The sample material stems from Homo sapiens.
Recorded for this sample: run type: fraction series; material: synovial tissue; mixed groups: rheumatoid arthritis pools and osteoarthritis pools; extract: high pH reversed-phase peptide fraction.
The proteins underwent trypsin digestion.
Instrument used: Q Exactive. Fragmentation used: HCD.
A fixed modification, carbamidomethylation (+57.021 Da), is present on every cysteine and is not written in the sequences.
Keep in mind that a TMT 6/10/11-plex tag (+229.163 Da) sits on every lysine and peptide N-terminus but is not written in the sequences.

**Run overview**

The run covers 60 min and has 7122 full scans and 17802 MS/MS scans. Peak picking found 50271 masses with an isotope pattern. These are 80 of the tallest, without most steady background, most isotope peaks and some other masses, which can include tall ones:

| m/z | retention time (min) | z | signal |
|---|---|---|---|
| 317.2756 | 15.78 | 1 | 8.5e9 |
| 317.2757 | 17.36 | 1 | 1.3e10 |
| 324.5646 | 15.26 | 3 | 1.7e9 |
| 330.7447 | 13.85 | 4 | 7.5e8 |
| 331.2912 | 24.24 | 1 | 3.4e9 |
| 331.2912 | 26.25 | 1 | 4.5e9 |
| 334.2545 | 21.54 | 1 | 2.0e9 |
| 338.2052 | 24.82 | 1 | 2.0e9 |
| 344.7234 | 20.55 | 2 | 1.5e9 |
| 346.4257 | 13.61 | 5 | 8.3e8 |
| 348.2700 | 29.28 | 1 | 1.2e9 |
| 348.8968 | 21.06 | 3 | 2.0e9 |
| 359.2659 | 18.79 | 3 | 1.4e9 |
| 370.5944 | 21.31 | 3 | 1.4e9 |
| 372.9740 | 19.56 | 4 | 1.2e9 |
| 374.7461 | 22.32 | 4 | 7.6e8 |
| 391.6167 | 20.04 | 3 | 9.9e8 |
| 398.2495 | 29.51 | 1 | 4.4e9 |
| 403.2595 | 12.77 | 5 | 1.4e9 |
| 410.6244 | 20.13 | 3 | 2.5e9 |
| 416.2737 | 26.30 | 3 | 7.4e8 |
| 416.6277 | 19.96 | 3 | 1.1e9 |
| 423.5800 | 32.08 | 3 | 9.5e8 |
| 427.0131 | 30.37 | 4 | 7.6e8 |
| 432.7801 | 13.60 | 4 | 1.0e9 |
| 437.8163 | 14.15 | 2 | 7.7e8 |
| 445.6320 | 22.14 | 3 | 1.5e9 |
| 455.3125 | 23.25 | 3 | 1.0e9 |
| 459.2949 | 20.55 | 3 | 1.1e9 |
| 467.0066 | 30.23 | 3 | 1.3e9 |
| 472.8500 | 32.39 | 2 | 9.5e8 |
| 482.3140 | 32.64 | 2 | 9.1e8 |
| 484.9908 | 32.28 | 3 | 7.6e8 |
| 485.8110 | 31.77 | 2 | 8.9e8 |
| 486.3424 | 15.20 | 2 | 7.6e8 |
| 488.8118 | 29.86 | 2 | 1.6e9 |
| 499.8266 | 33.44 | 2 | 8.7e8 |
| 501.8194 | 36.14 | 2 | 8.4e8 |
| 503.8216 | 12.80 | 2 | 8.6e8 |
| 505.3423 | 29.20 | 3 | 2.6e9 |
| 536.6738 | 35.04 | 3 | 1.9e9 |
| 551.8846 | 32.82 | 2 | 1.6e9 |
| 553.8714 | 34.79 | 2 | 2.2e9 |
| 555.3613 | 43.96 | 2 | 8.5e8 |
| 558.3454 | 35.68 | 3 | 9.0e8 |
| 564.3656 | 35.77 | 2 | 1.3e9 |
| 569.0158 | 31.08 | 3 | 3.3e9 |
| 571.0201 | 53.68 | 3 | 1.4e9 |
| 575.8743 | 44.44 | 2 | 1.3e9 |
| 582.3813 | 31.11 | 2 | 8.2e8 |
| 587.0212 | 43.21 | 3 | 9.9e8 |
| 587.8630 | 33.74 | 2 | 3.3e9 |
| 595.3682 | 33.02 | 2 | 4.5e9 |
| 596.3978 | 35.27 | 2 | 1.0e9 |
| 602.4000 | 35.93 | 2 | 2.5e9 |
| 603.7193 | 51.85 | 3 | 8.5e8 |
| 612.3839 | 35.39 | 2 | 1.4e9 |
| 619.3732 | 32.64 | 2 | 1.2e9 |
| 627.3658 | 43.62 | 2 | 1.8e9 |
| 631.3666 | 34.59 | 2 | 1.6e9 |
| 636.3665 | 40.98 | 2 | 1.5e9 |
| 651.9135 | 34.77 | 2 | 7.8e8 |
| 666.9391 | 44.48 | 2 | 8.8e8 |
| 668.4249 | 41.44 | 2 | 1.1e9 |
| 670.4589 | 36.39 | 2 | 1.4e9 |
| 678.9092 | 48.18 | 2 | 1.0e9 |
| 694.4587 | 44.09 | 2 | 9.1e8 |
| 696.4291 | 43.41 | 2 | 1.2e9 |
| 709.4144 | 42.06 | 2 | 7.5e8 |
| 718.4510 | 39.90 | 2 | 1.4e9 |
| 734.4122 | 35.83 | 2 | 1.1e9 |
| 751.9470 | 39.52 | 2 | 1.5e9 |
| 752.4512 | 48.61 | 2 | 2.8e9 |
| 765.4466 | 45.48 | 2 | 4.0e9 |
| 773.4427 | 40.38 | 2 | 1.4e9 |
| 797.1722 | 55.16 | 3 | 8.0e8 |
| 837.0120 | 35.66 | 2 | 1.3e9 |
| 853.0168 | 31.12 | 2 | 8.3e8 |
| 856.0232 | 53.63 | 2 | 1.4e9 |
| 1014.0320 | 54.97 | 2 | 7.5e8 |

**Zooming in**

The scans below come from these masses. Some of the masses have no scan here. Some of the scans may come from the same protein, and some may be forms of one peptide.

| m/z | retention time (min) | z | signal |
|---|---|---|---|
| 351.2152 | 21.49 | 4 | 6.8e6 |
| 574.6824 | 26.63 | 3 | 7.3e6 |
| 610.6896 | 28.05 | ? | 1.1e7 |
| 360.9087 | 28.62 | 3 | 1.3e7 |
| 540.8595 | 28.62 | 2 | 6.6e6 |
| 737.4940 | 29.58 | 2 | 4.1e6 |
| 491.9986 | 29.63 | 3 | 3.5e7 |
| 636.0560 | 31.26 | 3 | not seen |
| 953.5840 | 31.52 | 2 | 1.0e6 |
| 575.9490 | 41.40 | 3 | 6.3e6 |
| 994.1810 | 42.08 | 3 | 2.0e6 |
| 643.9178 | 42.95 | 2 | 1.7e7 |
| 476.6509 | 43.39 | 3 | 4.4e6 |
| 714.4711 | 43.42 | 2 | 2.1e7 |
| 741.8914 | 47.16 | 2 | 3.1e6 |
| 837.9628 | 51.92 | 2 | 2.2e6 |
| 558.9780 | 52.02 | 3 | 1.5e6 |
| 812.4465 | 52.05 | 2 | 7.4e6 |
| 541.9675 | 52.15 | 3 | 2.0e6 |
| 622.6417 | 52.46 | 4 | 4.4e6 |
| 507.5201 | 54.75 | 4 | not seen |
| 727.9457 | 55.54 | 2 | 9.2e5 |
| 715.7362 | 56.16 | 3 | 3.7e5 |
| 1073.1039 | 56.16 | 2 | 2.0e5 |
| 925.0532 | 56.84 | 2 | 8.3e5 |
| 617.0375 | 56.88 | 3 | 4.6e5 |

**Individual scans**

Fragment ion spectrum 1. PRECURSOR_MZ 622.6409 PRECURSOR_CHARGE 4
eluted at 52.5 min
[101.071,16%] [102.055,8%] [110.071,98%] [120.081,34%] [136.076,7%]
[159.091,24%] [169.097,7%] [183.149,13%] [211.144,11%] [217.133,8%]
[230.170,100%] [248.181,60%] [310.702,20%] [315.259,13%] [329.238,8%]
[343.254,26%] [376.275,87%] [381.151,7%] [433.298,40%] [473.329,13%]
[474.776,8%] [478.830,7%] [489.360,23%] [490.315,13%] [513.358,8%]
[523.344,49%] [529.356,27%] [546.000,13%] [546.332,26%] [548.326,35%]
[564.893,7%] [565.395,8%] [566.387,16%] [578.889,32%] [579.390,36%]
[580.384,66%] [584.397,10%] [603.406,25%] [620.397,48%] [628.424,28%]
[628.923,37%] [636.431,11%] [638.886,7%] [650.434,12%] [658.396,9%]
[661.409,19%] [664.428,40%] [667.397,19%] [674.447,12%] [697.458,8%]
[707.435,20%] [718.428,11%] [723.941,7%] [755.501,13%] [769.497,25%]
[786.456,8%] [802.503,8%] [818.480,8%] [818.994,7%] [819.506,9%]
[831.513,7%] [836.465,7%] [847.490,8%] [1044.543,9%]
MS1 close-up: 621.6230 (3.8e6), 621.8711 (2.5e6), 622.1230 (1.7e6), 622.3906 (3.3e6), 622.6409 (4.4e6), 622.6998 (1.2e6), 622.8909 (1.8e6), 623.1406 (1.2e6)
First choice: IFLAQKPAPLLESPFK at M+1, 99%
Fragment ions:
y1	376.275
y2	523.344
y3	620.397
y3++	310.702
y4	707.435
y5	836.465
b1	343.254
b3	603.406
b4	674.447
b5	802.503
b6++	580.384
b8++	664.428
b10++	769.497
a1	315.259
Imm-Q	101.071
Imm-E	102.055
Imm-F	120.081
tag ion	230.170

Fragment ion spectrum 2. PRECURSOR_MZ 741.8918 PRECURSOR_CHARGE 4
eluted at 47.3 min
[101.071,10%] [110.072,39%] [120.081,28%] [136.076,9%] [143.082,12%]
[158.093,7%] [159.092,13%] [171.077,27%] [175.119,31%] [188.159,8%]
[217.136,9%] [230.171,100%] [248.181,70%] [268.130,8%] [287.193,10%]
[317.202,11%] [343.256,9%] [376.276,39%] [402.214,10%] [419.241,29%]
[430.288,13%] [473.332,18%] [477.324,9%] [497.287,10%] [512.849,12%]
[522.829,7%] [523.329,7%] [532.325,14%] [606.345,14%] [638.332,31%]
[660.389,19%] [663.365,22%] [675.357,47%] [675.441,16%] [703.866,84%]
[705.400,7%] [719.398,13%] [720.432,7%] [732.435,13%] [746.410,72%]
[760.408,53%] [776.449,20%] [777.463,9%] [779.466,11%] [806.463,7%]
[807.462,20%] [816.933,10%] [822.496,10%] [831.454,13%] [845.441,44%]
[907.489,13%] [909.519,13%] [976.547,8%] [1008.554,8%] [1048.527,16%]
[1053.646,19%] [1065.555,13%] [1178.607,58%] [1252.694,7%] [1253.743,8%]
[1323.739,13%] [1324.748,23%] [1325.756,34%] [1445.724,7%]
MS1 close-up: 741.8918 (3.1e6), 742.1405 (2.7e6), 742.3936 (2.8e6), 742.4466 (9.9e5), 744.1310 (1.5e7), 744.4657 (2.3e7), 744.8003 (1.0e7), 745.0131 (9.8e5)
First choice: GPP[Oxidation]GRP[Oxidation]GLP[Oxidation]GADGLP[Oxidation]GPP[Oxidation]GTMLMLPFR, 50%; GP[Oxidation]P[Oxidation]GRPGLP[Oxidation]GADGLP[Oxidation]GPP[Oxidation]GTMLMLPFR, 20%
The site of the modification is ambiguous.
Fragment ions (best match):
y1	175.119
y3	419.241
y4	532.325
y5	663.365
y6	776.449
y7	907.489
y9	1065.555
y10	1178.607
y11++	638.332
y13	1445.724
b1	287.193
b3	497.287
b12++	675.357
b13++	703.866
b14++	760.408
b15++	816.933
b16++	845.441
y1-NH3	158.093
y3-NH3	402.214
y9-NH3	1048.527
b8-NH3	976.547
int(P[Oxidation]G-CO)	143.082
int(P[Oxidation]G)	171.077
int(PP[Oxidation]G)	268.130
Imm-F	120.081
tag ion	230.171

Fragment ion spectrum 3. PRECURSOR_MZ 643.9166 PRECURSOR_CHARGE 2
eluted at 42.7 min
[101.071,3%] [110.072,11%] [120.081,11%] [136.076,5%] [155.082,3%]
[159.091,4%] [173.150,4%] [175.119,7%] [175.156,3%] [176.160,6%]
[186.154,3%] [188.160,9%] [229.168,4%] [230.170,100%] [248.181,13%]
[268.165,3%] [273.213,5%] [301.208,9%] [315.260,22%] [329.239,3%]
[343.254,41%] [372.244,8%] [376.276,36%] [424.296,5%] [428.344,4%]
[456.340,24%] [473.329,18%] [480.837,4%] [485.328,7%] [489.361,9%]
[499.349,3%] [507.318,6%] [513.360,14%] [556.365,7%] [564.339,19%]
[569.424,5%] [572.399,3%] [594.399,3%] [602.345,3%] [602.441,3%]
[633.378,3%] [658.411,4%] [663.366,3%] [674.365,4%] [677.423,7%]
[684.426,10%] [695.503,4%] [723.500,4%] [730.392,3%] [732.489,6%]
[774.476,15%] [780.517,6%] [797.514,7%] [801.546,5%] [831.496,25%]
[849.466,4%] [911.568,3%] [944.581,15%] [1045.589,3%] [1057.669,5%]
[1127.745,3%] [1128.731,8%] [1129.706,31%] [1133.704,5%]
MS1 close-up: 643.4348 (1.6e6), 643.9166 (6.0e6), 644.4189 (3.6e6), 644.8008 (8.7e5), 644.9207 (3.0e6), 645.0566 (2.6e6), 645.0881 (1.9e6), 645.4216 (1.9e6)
First choice: LLGPLGMK, 99%
Fragment ions:
y1	376.276
y2	507.318
y3	564.339
y4	677.423
y5	774.476
y6	831.496
y7	944.581
b1	343.254
b2	456.340
b3	513.360
b5	723.500
b6	780.517
b7	911.568
a1	315.260
a2	428.344
a5	695.503
int(LGP)	268.165
tag ion	230.170

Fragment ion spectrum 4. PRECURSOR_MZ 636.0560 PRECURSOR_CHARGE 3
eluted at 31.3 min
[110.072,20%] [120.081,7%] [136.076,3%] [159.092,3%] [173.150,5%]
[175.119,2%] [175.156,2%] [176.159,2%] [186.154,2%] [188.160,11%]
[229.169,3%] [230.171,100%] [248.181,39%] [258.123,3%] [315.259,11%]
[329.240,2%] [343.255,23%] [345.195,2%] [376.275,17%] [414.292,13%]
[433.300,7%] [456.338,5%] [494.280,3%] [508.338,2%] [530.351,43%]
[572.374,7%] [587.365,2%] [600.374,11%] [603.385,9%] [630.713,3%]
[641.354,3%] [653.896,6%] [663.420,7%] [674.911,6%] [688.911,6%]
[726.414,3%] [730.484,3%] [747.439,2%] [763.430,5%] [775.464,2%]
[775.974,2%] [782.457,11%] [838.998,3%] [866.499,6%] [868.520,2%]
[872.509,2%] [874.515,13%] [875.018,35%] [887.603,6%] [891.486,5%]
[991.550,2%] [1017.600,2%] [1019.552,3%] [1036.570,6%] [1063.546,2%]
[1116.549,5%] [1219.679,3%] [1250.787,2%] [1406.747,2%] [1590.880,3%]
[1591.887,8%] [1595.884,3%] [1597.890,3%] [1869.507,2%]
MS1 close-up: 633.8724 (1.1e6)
First choice: LAWYQQKPGK, 99%
Fragment ions:
y1	376.275
y2	433.300
y3	530.351
y4	887.603
y5++	508.338
y6++	572.374
y7++	653.896
y9++	782.457
b1	343.255
b2	414.292
b3	600.374
b4	763.430
b5	891.486
b6	1019.552
b7++	688.911
a1	315.259
Imm-Y	136.076
Imm-W	159.092
tag ion	230.171

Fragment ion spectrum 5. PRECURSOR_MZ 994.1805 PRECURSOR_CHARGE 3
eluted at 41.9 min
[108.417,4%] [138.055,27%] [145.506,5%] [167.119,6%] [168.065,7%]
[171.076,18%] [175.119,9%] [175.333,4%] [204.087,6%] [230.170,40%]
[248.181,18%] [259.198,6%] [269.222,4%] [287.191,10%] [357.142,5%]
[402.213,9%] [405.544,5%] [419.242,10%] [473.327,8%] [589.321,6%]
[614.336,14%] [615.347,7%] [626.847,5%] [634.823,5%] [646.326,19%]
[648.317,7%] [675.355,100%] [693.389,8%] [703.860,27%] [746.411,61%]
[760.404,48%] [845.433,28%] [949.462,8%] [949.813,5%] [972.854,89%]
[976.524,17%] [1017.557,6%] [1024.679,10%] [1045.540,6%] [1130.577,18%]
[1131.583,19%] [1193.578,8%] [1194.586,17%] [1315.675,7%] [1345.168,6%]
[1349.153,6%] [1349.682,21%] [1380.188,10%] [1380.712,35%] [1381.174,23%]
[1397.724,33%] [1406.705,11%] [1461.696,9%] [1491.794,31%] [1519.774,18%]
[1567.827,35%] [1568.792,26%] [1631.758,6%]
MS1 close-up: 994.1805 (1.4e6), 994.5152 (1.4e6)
First choice: GPP[Oxidation]GRP[Oxidation]GLP[Oxidation]GADGLP[Oxidation]GPP[Oxidation]GTM[Oxidation]LMLPFR, 35%
Fragment ions:
y1	175.119
y3	419.242
y10	1194.586
y11++	646.326
y13	1461.696
b1	287.191
b12	1349.682
b12++	675.355
b13	1406.705
b13++	703.860
b14	1519.774
b14++	760.404
b16++	845.433
y3-NH3	402.213
y13-CH4SO	1397.724
y15-CH4SO	1567.827
b5-NH3	693.389
b8-NH3	976.524
a1	259.198
a14	1491.794
tag ion	230.170

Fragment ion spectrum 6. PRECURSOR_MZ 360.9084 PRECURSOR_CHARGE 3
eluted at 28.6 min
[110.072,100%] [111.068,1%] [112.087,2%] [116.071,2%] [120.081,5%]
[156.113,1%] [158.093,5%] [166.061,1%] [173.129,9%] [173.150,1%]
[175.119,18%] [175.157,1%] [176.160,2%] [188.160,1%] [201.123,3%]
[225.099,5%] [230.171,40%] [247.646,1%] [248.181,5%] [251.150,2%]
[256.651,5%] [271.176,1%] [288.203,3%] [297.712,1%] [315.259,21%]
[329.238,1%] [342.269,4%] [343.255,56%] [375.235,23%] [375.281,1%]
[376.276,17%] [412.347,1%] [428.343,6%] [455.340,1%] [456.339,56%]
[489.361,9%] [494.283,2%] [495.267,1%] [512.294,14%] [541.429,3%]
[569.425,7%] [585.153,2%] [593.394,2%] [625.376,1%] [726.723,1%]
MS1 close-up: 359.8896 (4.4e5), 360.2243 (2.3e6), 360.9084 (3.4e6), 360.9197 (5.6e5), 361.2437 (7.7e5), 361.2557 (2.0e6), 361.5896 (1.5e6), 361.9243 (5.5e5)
First choice: ILIHSLR, 85%
Fragment ions:
y1	175.119
y2	288.203
y3	375.235
y4	512.294
y4++	256.651
y5	625.376
b1	343.255
b2	456.339
b3	569.425
y1-NH3	158.093
y2-NH3	271.176
y4-H2O	494.283
y4-NH3	495.267
y4-H2O++	247.646
a1	315.259
a2	428.343
a3	541.429
int(SL-CO)	173.129
int(SL)	201.123
int(HS)	225.099
int(IH)	251.150
Imm-H	110.072
Imm-R-NH3	112.087
tag ion	230.171

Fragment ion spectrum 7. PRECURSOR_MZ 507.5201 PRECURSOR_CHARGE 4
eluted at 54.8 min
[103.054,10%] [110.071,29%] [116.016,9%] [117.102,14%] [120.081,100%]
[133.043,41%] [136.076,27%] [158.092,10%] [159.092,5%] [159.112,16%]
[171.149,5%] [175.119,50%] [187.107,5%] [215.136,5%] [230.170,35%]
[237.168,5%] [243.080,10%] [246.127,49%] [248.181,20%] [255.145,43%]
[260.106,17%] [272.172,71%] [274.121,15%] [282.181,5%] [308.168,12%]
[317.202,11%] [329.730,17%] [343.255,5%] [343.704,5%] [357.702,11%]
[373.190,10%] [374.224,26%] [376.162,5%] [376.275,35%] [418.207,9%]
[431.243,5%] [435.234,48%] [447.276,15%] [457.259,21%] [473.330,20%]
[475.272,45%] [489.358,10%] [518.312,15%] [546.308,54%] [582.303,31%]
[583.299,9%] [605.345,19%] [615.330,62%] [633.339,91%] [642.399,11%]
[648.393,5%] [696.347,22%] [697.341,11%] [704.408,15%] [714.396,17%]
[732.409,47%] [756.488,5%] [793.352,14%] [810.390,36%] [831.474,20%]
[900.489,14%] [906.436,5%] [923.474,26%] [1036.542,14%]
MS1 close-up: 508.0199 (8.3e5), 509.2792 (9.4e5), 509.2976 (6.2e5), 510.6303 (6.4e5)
First choice: SGTASVVCLLNNFYPR, 99%
Fragment ions:
y1	175.119
y2	272.172
y3	435.234
y4	582.303
y5	696.347
y6	810.390
y7	923.474
b1	317.202
b2	374.224
b3	475.272
b4	546.308
b5	633.339
b6	732.409
b7	831.474
y1-NH3	158.092
y2-NH3	255.145
y3-NH3	418.207
b3-H2O	457.259
b5-H2O	615.330
b6-H2O	714.396
a3	447.276
a4	518.312
a5	605.345
int(SV-CO)	159.112
int(SV)	187.107
int(CL-CO)	246.127
int(VC)	260.106
int(CL)	274.121
int(VCL)	373.190
int(NNF)	376.162
Imm-F	120.081
Imm-C(cam)	133.043
Imm-Y	136.076
tag ion	230.170

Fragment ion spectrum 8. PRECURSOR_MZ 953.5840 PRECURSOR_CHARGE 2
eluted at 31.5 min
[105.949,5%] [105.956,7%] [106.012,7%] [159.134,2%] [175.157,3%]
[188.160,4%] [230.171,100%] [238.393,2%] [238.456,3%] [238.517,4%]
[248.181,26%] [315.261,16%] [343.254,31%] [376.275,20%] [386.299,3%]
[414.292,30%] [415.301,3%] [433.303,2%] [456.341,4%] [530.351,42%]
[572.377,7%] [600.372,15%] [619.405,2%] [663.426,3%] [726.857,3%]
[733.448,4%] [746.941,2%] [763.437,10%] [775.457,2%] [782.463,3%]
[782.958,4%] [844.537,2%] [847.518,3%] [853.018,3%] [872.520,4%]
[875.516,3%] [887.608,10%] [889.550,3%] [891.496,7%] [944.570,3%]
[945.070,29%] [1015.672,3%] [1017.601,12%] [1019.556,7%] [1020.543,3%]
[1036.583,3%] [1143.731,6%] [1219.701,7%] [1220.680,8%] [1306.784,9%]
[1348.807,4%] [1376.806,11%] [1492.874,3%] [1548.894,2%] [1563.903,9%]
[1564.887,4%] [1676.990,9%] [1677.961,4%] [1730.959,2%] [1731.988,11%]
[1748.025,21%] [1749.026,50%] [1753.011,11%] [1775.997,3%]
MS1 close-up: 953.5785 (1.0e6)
Same neutral mass as scan 4, in a different charge state and at about the same time. Shared peaks include that scan's b5, b6, y1, y2, y3, y4, y6++ and y9++.
First choice: LAWYQQKPGK, 99%
Fragment ions:
y1	376.275
y2	433.303
y3	530.351
y4	887.608
y5	1015.672
y6	1143.731
y6++	572.377
y7	1306.784
y8	1492.874
y8++	746.941
y9	1563.903
y9++	782.463
b1	343.254
b2	414.292
b3	600.372
b4	763.437
b5	891.496
b6	1019.556
b7	1376.806
a1	315.261
a2	386.299
precursor-H2O++	944.570
precursor-NH3++	945.070
tag ion	230.171
y9++ M+1	782.958

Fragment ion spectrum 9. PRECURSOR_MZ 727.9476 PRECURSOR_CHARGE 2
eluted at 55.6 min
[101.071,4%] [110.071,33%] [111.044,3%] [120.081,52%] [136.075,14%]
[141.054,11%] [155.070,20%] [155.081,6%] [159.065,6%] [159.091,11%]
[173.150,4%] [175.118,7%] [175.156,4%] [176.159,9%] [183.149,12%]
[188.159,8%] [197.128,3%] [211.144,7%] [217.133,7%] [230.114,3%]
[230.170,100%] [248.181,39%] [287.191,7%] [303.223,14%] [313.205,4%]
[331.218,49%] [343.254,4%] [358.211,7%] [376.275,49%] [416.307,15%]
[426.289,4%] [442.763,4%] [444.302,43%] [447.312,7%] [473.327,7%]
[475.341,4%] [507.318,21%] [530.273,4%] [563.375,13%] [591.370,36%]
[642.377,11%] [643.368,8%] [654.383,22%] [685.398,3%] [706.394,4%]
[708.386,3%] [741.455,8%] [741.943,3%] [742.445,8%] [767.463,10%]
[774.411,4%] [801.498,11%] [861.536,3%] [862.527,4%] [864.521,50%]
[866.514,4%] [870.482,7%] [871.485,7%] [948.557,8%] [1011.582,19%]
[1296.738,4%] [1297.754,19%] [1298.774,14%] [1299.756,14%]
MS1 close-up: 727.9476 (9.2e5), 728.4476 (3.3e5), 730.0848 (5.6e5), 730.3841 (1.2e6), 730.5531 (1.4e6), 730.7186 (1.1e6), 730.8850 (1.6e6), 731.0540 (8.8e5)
First choice: TIFPLFMK, 99%
Fragment ions:
y1	376.275
y2	507.318
y3	654.383
y4	767.463
y5	864.521
y6	1011.582
b1	331.218
b2	444.302
b3	591.370
b2-H2O	426.289
a1	303.223
a2	416.307
a3	563.375
int(PL-CO)	183.149
int(PL)	211.144
int(IFP)	358.211
Imm-F	120.081
tag ion	230.170

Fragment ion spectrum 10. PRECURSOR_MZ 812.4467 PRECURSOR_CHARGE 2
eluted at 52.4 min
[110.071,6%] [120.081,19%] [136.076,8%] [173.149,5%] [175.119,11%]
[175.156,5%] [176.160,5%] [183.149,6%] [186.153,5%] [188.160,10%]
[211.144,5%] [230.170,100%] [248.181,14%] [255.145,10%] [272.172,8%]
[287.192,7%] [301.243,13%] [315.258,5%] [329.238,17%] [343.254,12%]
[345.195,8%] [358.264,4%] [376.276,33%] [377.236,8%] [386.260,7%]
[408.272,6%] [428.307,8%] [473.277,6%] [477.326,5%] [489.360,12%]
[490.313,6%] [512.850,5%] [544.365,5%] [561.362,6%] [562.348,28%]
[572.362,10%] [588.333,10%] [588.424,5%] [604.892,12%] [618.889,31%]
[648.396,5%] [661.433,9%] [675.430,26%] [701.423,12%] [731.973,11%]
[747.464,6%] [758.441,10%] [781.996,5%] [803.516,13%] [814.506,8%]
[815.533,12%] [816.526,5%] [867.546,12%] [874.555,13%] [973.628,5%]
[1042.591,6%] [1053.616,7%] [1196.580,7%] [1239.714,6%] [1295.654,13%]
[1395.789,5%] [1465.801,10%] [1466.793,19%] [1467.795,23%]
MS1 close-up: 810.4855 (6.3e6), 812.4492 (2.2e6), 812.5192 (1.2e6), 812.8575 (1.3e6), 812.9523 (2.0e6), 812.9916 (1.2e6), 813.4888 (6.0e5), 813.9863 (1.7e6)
Against scan 7, this peptide measures about 403.17 Da lighter. Recurring here: scan 7's y1 and y2. Shifted by that mass: scan 7's b6 to 329.238 (b1 here), b7 to 428.307 (b2 here).
First choice: VVCLLNNFYPR, 99%
Fragment ions:
y1	175.119
y2	272.172
y9	1196.580
y10	1295.654
b1	329.238
b2	428.307
b3	588.333
b4	701.423
b5	814.506
b7	1042.591
y2-NH3	255.145
a1	301.243
Imm-F	120.081
Imm-Y	136.076
tag ion	230.170

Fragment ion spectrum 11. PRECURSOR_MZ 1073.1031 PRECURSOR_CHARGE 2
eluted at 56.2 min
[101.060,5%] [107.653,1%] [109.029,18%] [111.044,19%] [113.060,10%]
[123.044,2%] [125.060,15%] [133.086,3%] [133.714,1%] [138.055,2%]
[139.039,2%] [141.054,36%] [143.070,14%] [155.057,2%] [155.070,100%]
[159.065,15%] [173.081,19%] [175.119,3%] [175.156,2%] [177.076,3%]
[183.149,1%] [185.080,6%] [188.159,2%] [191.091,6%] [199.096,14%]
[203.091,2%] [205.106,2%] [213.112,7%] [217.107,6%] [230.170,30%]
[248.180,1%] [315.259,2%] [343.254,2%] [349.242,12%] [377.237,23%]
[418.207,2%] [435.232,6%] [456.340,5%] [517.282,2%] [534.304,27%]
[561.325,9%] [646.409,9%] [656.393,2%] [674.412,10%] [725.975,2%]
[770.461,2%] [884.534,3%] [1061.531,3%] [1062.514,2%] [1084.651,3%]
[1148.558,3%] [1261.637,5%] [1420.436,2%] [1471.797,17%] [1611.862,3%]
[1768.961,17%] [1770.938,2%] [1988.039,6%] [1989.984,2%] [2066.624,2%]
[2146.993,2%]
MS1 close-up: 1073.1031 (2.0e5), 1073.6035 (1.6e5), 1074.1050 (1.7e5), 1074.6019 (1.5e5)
First choice: FPSLPILSPALMDVPYR, 99%
Fragment ions:
y1	175.119
y3	435.232
y4	534.304
y9	1061.531
y10	1148.558
y11	1261.637
y13	1471.797
y16	1768.961
b1	377.237
b3	561.325
b4	674.412
b6	884.534
b8	1084.651
y3-NH3	418.207
y4-NH3	517.282
b4-H2O	656.393
a1	349.242
a4	646.409
tag ion	230.170

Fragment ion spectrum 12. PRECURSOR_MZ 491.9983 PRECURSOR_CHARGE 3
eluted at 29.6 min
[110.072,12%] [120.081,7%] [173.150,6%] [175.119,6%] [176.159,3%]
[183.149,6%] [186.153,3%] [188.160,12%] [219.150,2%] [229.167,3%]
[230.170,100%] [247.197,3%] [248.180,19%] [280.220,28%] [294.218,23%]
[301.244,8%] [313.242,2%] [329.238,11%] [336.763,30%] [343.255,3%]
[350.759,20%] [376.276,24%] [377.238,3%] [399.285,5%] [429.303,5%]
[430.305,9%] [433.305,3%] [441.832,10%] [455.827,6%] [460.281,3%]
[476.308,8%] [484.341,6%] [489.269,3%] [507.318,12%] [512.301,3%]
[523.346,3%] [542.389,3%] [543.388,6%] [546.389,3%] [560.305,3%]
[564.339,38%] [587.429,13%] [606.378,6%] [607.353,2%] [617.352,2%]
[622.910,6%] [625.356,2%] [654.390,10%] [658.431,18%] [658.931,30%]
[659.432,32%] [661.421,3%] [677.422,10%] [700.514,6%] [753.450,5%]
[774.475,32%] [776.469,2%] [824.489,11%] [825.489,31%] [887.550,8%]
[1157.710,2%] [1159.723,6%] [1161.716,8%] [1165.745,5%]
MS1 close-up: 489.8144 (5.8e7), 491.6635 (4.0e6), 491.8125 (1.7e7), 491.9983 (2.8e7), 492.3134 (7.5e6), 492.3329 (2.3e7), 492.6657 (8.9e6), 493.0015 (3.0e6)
First choice: KLPIGMK, 99%
Fragment ions:
y1	376.276
y2	507.318
y3	564.339
y4	677.422
y5	774.475
y6	887.550
b1	587.429
b1++	294.218
b2	700.514
b2++	350.759
b3++	399.285
b4++	455.827
b5++	484.341
tag ion	230.170

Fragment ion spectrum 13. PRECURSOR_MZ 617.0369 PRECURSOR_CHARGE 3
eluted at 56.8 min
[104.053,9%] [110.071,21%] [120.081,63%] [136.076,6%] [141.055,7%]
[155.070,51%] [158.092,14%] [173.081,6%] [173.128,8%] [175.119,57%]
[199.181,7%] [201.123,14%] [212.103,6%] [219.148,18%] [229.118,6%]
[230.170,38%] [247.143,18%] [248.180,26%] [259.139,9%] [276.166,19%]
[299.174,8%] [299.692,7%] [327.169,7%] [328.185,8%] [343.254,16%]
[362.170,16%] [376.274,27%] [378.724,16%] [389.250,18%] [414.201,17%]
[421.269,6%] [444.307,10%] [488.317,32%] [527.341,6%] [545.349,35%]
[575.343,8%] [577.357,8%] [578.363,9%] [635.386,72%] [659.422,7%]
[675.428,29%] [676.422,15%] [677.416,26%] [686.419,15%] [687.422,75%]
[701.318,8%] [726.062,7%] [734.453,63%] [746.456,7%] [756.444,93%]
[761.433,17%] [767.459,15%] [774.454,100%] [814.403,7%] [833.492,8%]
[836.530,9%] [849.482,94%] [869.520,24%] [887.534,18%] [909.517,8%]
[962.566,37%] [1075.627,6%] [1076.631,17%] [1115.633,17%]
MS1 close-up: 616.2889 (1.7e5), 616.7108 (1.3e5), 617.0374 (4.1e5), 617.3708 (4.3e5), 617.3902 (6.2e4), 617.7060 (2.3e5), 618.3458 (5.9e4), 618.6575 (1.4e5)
First choice: LTTAASLLDVFVLTR, 99%
Fragment ions:
y1	175.119
y2	276.166
y3	389.250
y4	488.317
y5	635.386
y6	734.453
y7	849.482
y8	962.566
b1	343.254
b3	545.349
b5	687.422
b6	774.454
b7	887.534
y1-NH3	158.092
y2-NH3	259.139
b3-H2O	527.341
b6-H2O	756.444
b7-H2O	869.520
a6	746.456
int(SL-CO)	173.128
int(SL)	201.123
int(VF-CO)	219.148
int(LD)	229.118
int(VF)	247.143
int(LDV)	328.185
int(DVF)	362.170
Imm-F	120.081
tag ion	230.170

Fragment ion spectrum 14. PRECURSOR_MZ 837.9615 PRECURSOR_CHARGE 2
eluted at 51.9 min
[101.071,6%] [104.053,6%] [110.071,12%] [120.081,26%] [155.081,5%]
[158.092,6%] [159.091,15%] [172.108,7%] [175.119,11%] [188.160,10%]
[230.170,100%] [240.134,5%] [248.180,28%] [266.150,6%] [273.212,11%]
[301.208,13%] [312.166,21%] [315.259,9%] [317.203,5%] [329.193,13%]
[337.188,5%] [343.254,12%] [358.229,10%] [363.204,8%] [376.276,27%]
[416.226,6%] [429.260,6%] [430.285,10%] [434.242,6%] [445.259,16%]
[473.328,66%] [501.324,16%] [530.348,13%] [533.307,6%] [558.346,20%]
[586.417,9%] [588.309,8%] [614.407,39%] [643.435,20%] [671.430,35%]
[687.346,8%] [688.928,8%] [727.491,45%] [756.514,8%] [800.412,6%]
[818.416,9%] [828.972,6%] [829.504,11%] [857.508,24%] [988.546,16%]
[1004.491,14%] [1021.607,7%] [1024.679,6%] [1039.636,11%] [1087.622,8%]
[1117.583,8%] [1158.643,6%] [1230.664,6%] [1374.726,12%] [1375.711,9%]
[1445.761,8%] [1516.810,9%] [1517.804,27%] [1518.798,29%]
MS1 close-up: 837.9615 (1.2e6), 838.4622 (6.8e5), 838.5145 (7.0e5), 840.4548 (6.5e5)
First choice: AGSLLWMVATSPGR, 99%
Fragment ions:
y1	175.119
y3	329.193
y4	416.226
y6	588.309
y8	818.416
y9	1004.491
y10	1117.583
y11	1230.664
y13	1374.726
b1	301.208
b2	358.229
b3	445.259
b4	558.346
b5	671.430
b6	857.508
b7	988.546
b8	1087.622
b9	1158.643
y1-NH3	158.092
y3-NH3	312.166
y8-H2O	800.412
a1	273.212
a4	530.348
a5	643.435
Imm-M	104.053
Imm-W	159.091
tag ion	230.170

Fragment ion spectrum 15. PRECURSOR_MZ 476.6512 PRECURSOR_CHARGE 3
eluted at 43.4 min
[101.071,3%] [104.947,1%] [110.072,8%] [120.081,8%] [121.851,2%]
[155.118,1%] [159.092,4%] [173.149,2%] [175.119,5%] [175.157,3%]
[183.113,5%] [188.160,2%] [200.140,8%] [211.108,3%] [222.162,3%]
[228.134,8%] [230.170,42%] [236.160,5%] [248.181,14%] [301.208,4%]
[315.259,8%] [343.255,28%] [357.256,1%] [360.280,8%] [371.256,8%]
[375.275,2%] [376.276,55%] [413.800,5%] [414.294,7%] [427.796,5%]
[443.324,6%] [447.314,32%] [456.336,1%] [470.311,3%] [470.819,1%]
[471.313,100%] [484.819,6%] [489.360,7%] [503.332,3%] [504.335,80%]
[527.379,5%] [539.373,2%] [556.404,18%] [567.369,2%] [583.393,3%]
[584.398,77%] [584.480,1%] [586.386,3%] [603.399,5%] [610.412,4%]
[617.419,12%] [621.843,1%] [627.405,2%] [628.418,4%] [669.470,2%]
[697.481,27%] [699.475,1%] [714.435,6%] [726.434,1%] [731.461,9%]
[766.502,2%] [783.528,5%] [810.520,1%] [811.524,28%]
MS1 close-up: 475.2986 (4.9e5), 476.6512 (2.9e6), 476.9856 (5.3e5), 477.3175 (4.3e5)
First choice: LQILNLGAK, 99%
Fragment ions:
y1	376.276
y2	447.314
y3	504.335
y4	617.419
y5	731.461
b1	343.255
b2	471.313
b3	584.398
b4	697.481
b5	811.524
y5-NH3	714.435
b3-NH3	567.369
a1	315.259
a3	556.404
a5	783.528
int(LN-CO)	200.140
int(LN)	228.134
Imm-Q	101.071
tag ion	230.170

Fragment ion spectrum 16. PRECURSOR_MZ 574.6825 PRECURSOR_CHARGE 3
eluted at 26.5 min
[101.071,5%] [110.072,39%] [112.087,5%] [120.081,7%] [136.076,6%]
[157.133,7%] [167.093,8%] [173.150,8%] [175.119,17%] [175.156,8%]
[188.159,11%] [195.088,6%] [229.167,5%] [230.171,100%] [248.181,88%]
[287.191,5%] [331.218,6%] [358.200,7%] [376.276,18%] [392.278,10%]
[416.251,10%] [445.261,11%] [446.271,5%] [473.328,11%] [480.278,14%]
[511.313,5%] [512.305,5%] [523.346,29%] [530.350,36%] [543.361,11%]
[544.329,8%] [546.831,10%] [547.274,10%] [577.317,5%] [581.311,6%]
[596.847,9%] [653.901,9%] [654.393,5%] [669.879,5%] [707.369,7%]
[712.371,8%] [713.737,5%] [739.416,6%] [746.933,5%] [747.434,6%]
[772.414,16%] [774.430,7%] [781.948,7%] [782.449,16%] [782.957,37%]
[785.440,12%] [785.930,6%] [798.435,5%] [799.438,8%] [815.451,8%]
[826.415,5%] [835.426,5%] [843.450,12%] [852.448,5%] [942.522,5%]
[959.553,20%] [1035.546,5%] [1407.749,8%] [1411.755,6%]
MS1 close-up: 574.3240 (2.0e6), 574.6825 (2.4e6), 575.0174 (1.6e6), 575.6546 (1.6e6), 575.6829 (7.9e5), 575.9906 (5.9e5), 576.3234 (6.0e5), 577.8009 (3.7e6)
Relative to scan 4, this peptide measures about 184.12 Da lighter. The peaks in common include scan 4's y1, y3 and y7++. Shifted by that mass, divided by the ion's charge: that scan's b3 to 416.251 (b1 here), b5 to 707.369 (b3 here), b6 to 835.426 (b4 here), b7++ to 596.847 (b5++ here).
First choice: WYQQKPGK, 60%
Fragment ions:
y1	376.276
y3	530.350
y7++	653.901
b1	416.251
b3	707.369
b4	835.426
b5++	596.847
Imm-Q	101.071
Imm-Y	136.076
tag ion	230.171

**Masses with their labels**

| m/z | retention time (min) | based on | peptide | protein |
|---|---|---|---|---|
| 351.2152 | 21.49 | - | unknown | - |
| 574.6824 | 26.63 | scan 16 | WYQQKPGK (uncertain) | Immunoglobulin kappa light chain (P0DOX7) (or a close relative), if the peptide is right |
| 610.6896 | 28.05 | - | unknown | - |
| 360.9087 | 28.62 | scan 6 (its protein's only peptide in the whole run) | ILIHSLR | CCDC22 (or a close relative) (rests on one peptide) |
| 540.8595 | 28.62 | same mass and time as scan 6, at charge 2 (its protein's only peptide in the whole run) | ILIHSLR | CCDC22 (or a close relative) (rests on one peptide) |
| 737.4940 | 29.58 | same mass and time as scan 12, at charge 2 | KLPIGMK | AP3B1 |
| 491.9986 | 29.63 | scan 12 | KLPIGMK | AP3B1 |
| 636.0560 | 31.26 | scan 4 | LAWYQQKPGK | Immunoglobulin kappa light chain (P0DOX7) (or a close relative) |
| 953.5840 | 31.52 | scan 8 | LAWYQQKPGK | Immunoglobulin kappa light chain (P0DOX7) (or a close relative) |
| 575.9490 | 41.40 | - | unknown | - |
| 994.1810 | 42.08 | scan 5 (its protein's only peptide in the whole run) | GPP[Oxidation]GRP[Oxidation]GLP[Oxidation]GADGLP[Oxidation]GPP[Oxidation]GTM[Oxidation]LMLPFR (only a guess) | COL5A1 (or a close relative), if the peptide is right (rests on one peptide) |
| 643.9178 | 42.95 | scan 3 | LLGPLGMK | AGL |
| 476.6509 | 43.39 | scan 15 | LQILNLGAK | AP3B1 |
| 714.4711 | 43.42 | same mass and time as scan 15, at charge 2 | LQILNLGAK | AP3B1 |
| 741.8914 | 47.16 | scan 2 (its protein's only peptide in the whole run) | GPP[Oxidation]GRP[Oxidation]GLP[Oxidation]GADGLP[Oxidation]GPP[Oxidation]GTMLMLPFR (only a guess) | COL5A1 (or a close relative), if the peptide is right (rests on one peptide) |
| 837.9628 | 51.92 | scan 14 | AGSLLWMVATSPGR | SUN2 |
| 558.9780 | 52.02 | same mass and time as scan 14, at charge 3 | AGSLLWMVATSPGR | SUN2 |
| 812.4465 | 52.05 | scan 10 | VVCLLNNFYPR | Immunoglobulin kappa light chain (P0DOX7) (or a close relative) |
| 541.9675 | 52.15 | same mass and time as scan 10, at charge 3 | VVCLLNNFYPR | Immunoglobulin kappa light chain (P0DOX7) (or a close relative) |
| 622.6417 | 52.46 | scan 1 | IFLAQKPAPLLESPFK at M+1 | AP3B1 |
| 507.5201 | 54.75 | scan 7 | SGTASVVCLLNNFYPR | Immunoglobulin kappa light chain (P0DOX7) (or a close relative) |
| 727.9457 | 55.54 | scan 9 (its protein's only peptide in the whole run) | TIFPLFMK | CTNNBL1 (rests on one peptide) |
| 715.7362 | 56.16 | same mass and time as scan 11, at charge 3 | FPSLPILSPALMDVPYR | AGL |
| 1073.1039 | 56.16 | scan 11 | FPSLPILSPALMDVPYR | AGL |
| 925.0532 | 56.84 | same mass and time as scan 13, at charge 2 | LTTAASLLDVFVLTR | SUN2 |
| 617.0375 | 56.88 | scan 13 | LTTAASLLDVFVLTR | SUN2 |

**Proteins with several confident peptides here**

- Scans 1, 12 and 15: 3 peptides of AP-3 complex subunit beta-1 (AP3B1, O00203). These scans cover residues 534-542, 597-612 and 923-929 of its 1094 residues.
- Scans 3 and 11: 2 peptides of Glycogen debranching enzyme (AGL, P35573). These scans cover residues 1053-1069 and 1408-1415 of its 1532 residues.
- Scans 4, 7, 8 and 10: 3 peptides of Immunoglobulin kappa light chain (P0DOX7). These scans cover residues 33-42 and 127-142 of its 214 residues. Each could also come from a close relative. Scan 16 may belong here too.
- Scans 13 and 14: 2 peptides of SUN domain-containing protein 2 (SUN2, Q9UH99). These scans cover residues 162-175 and 191-205 of its 717 residues.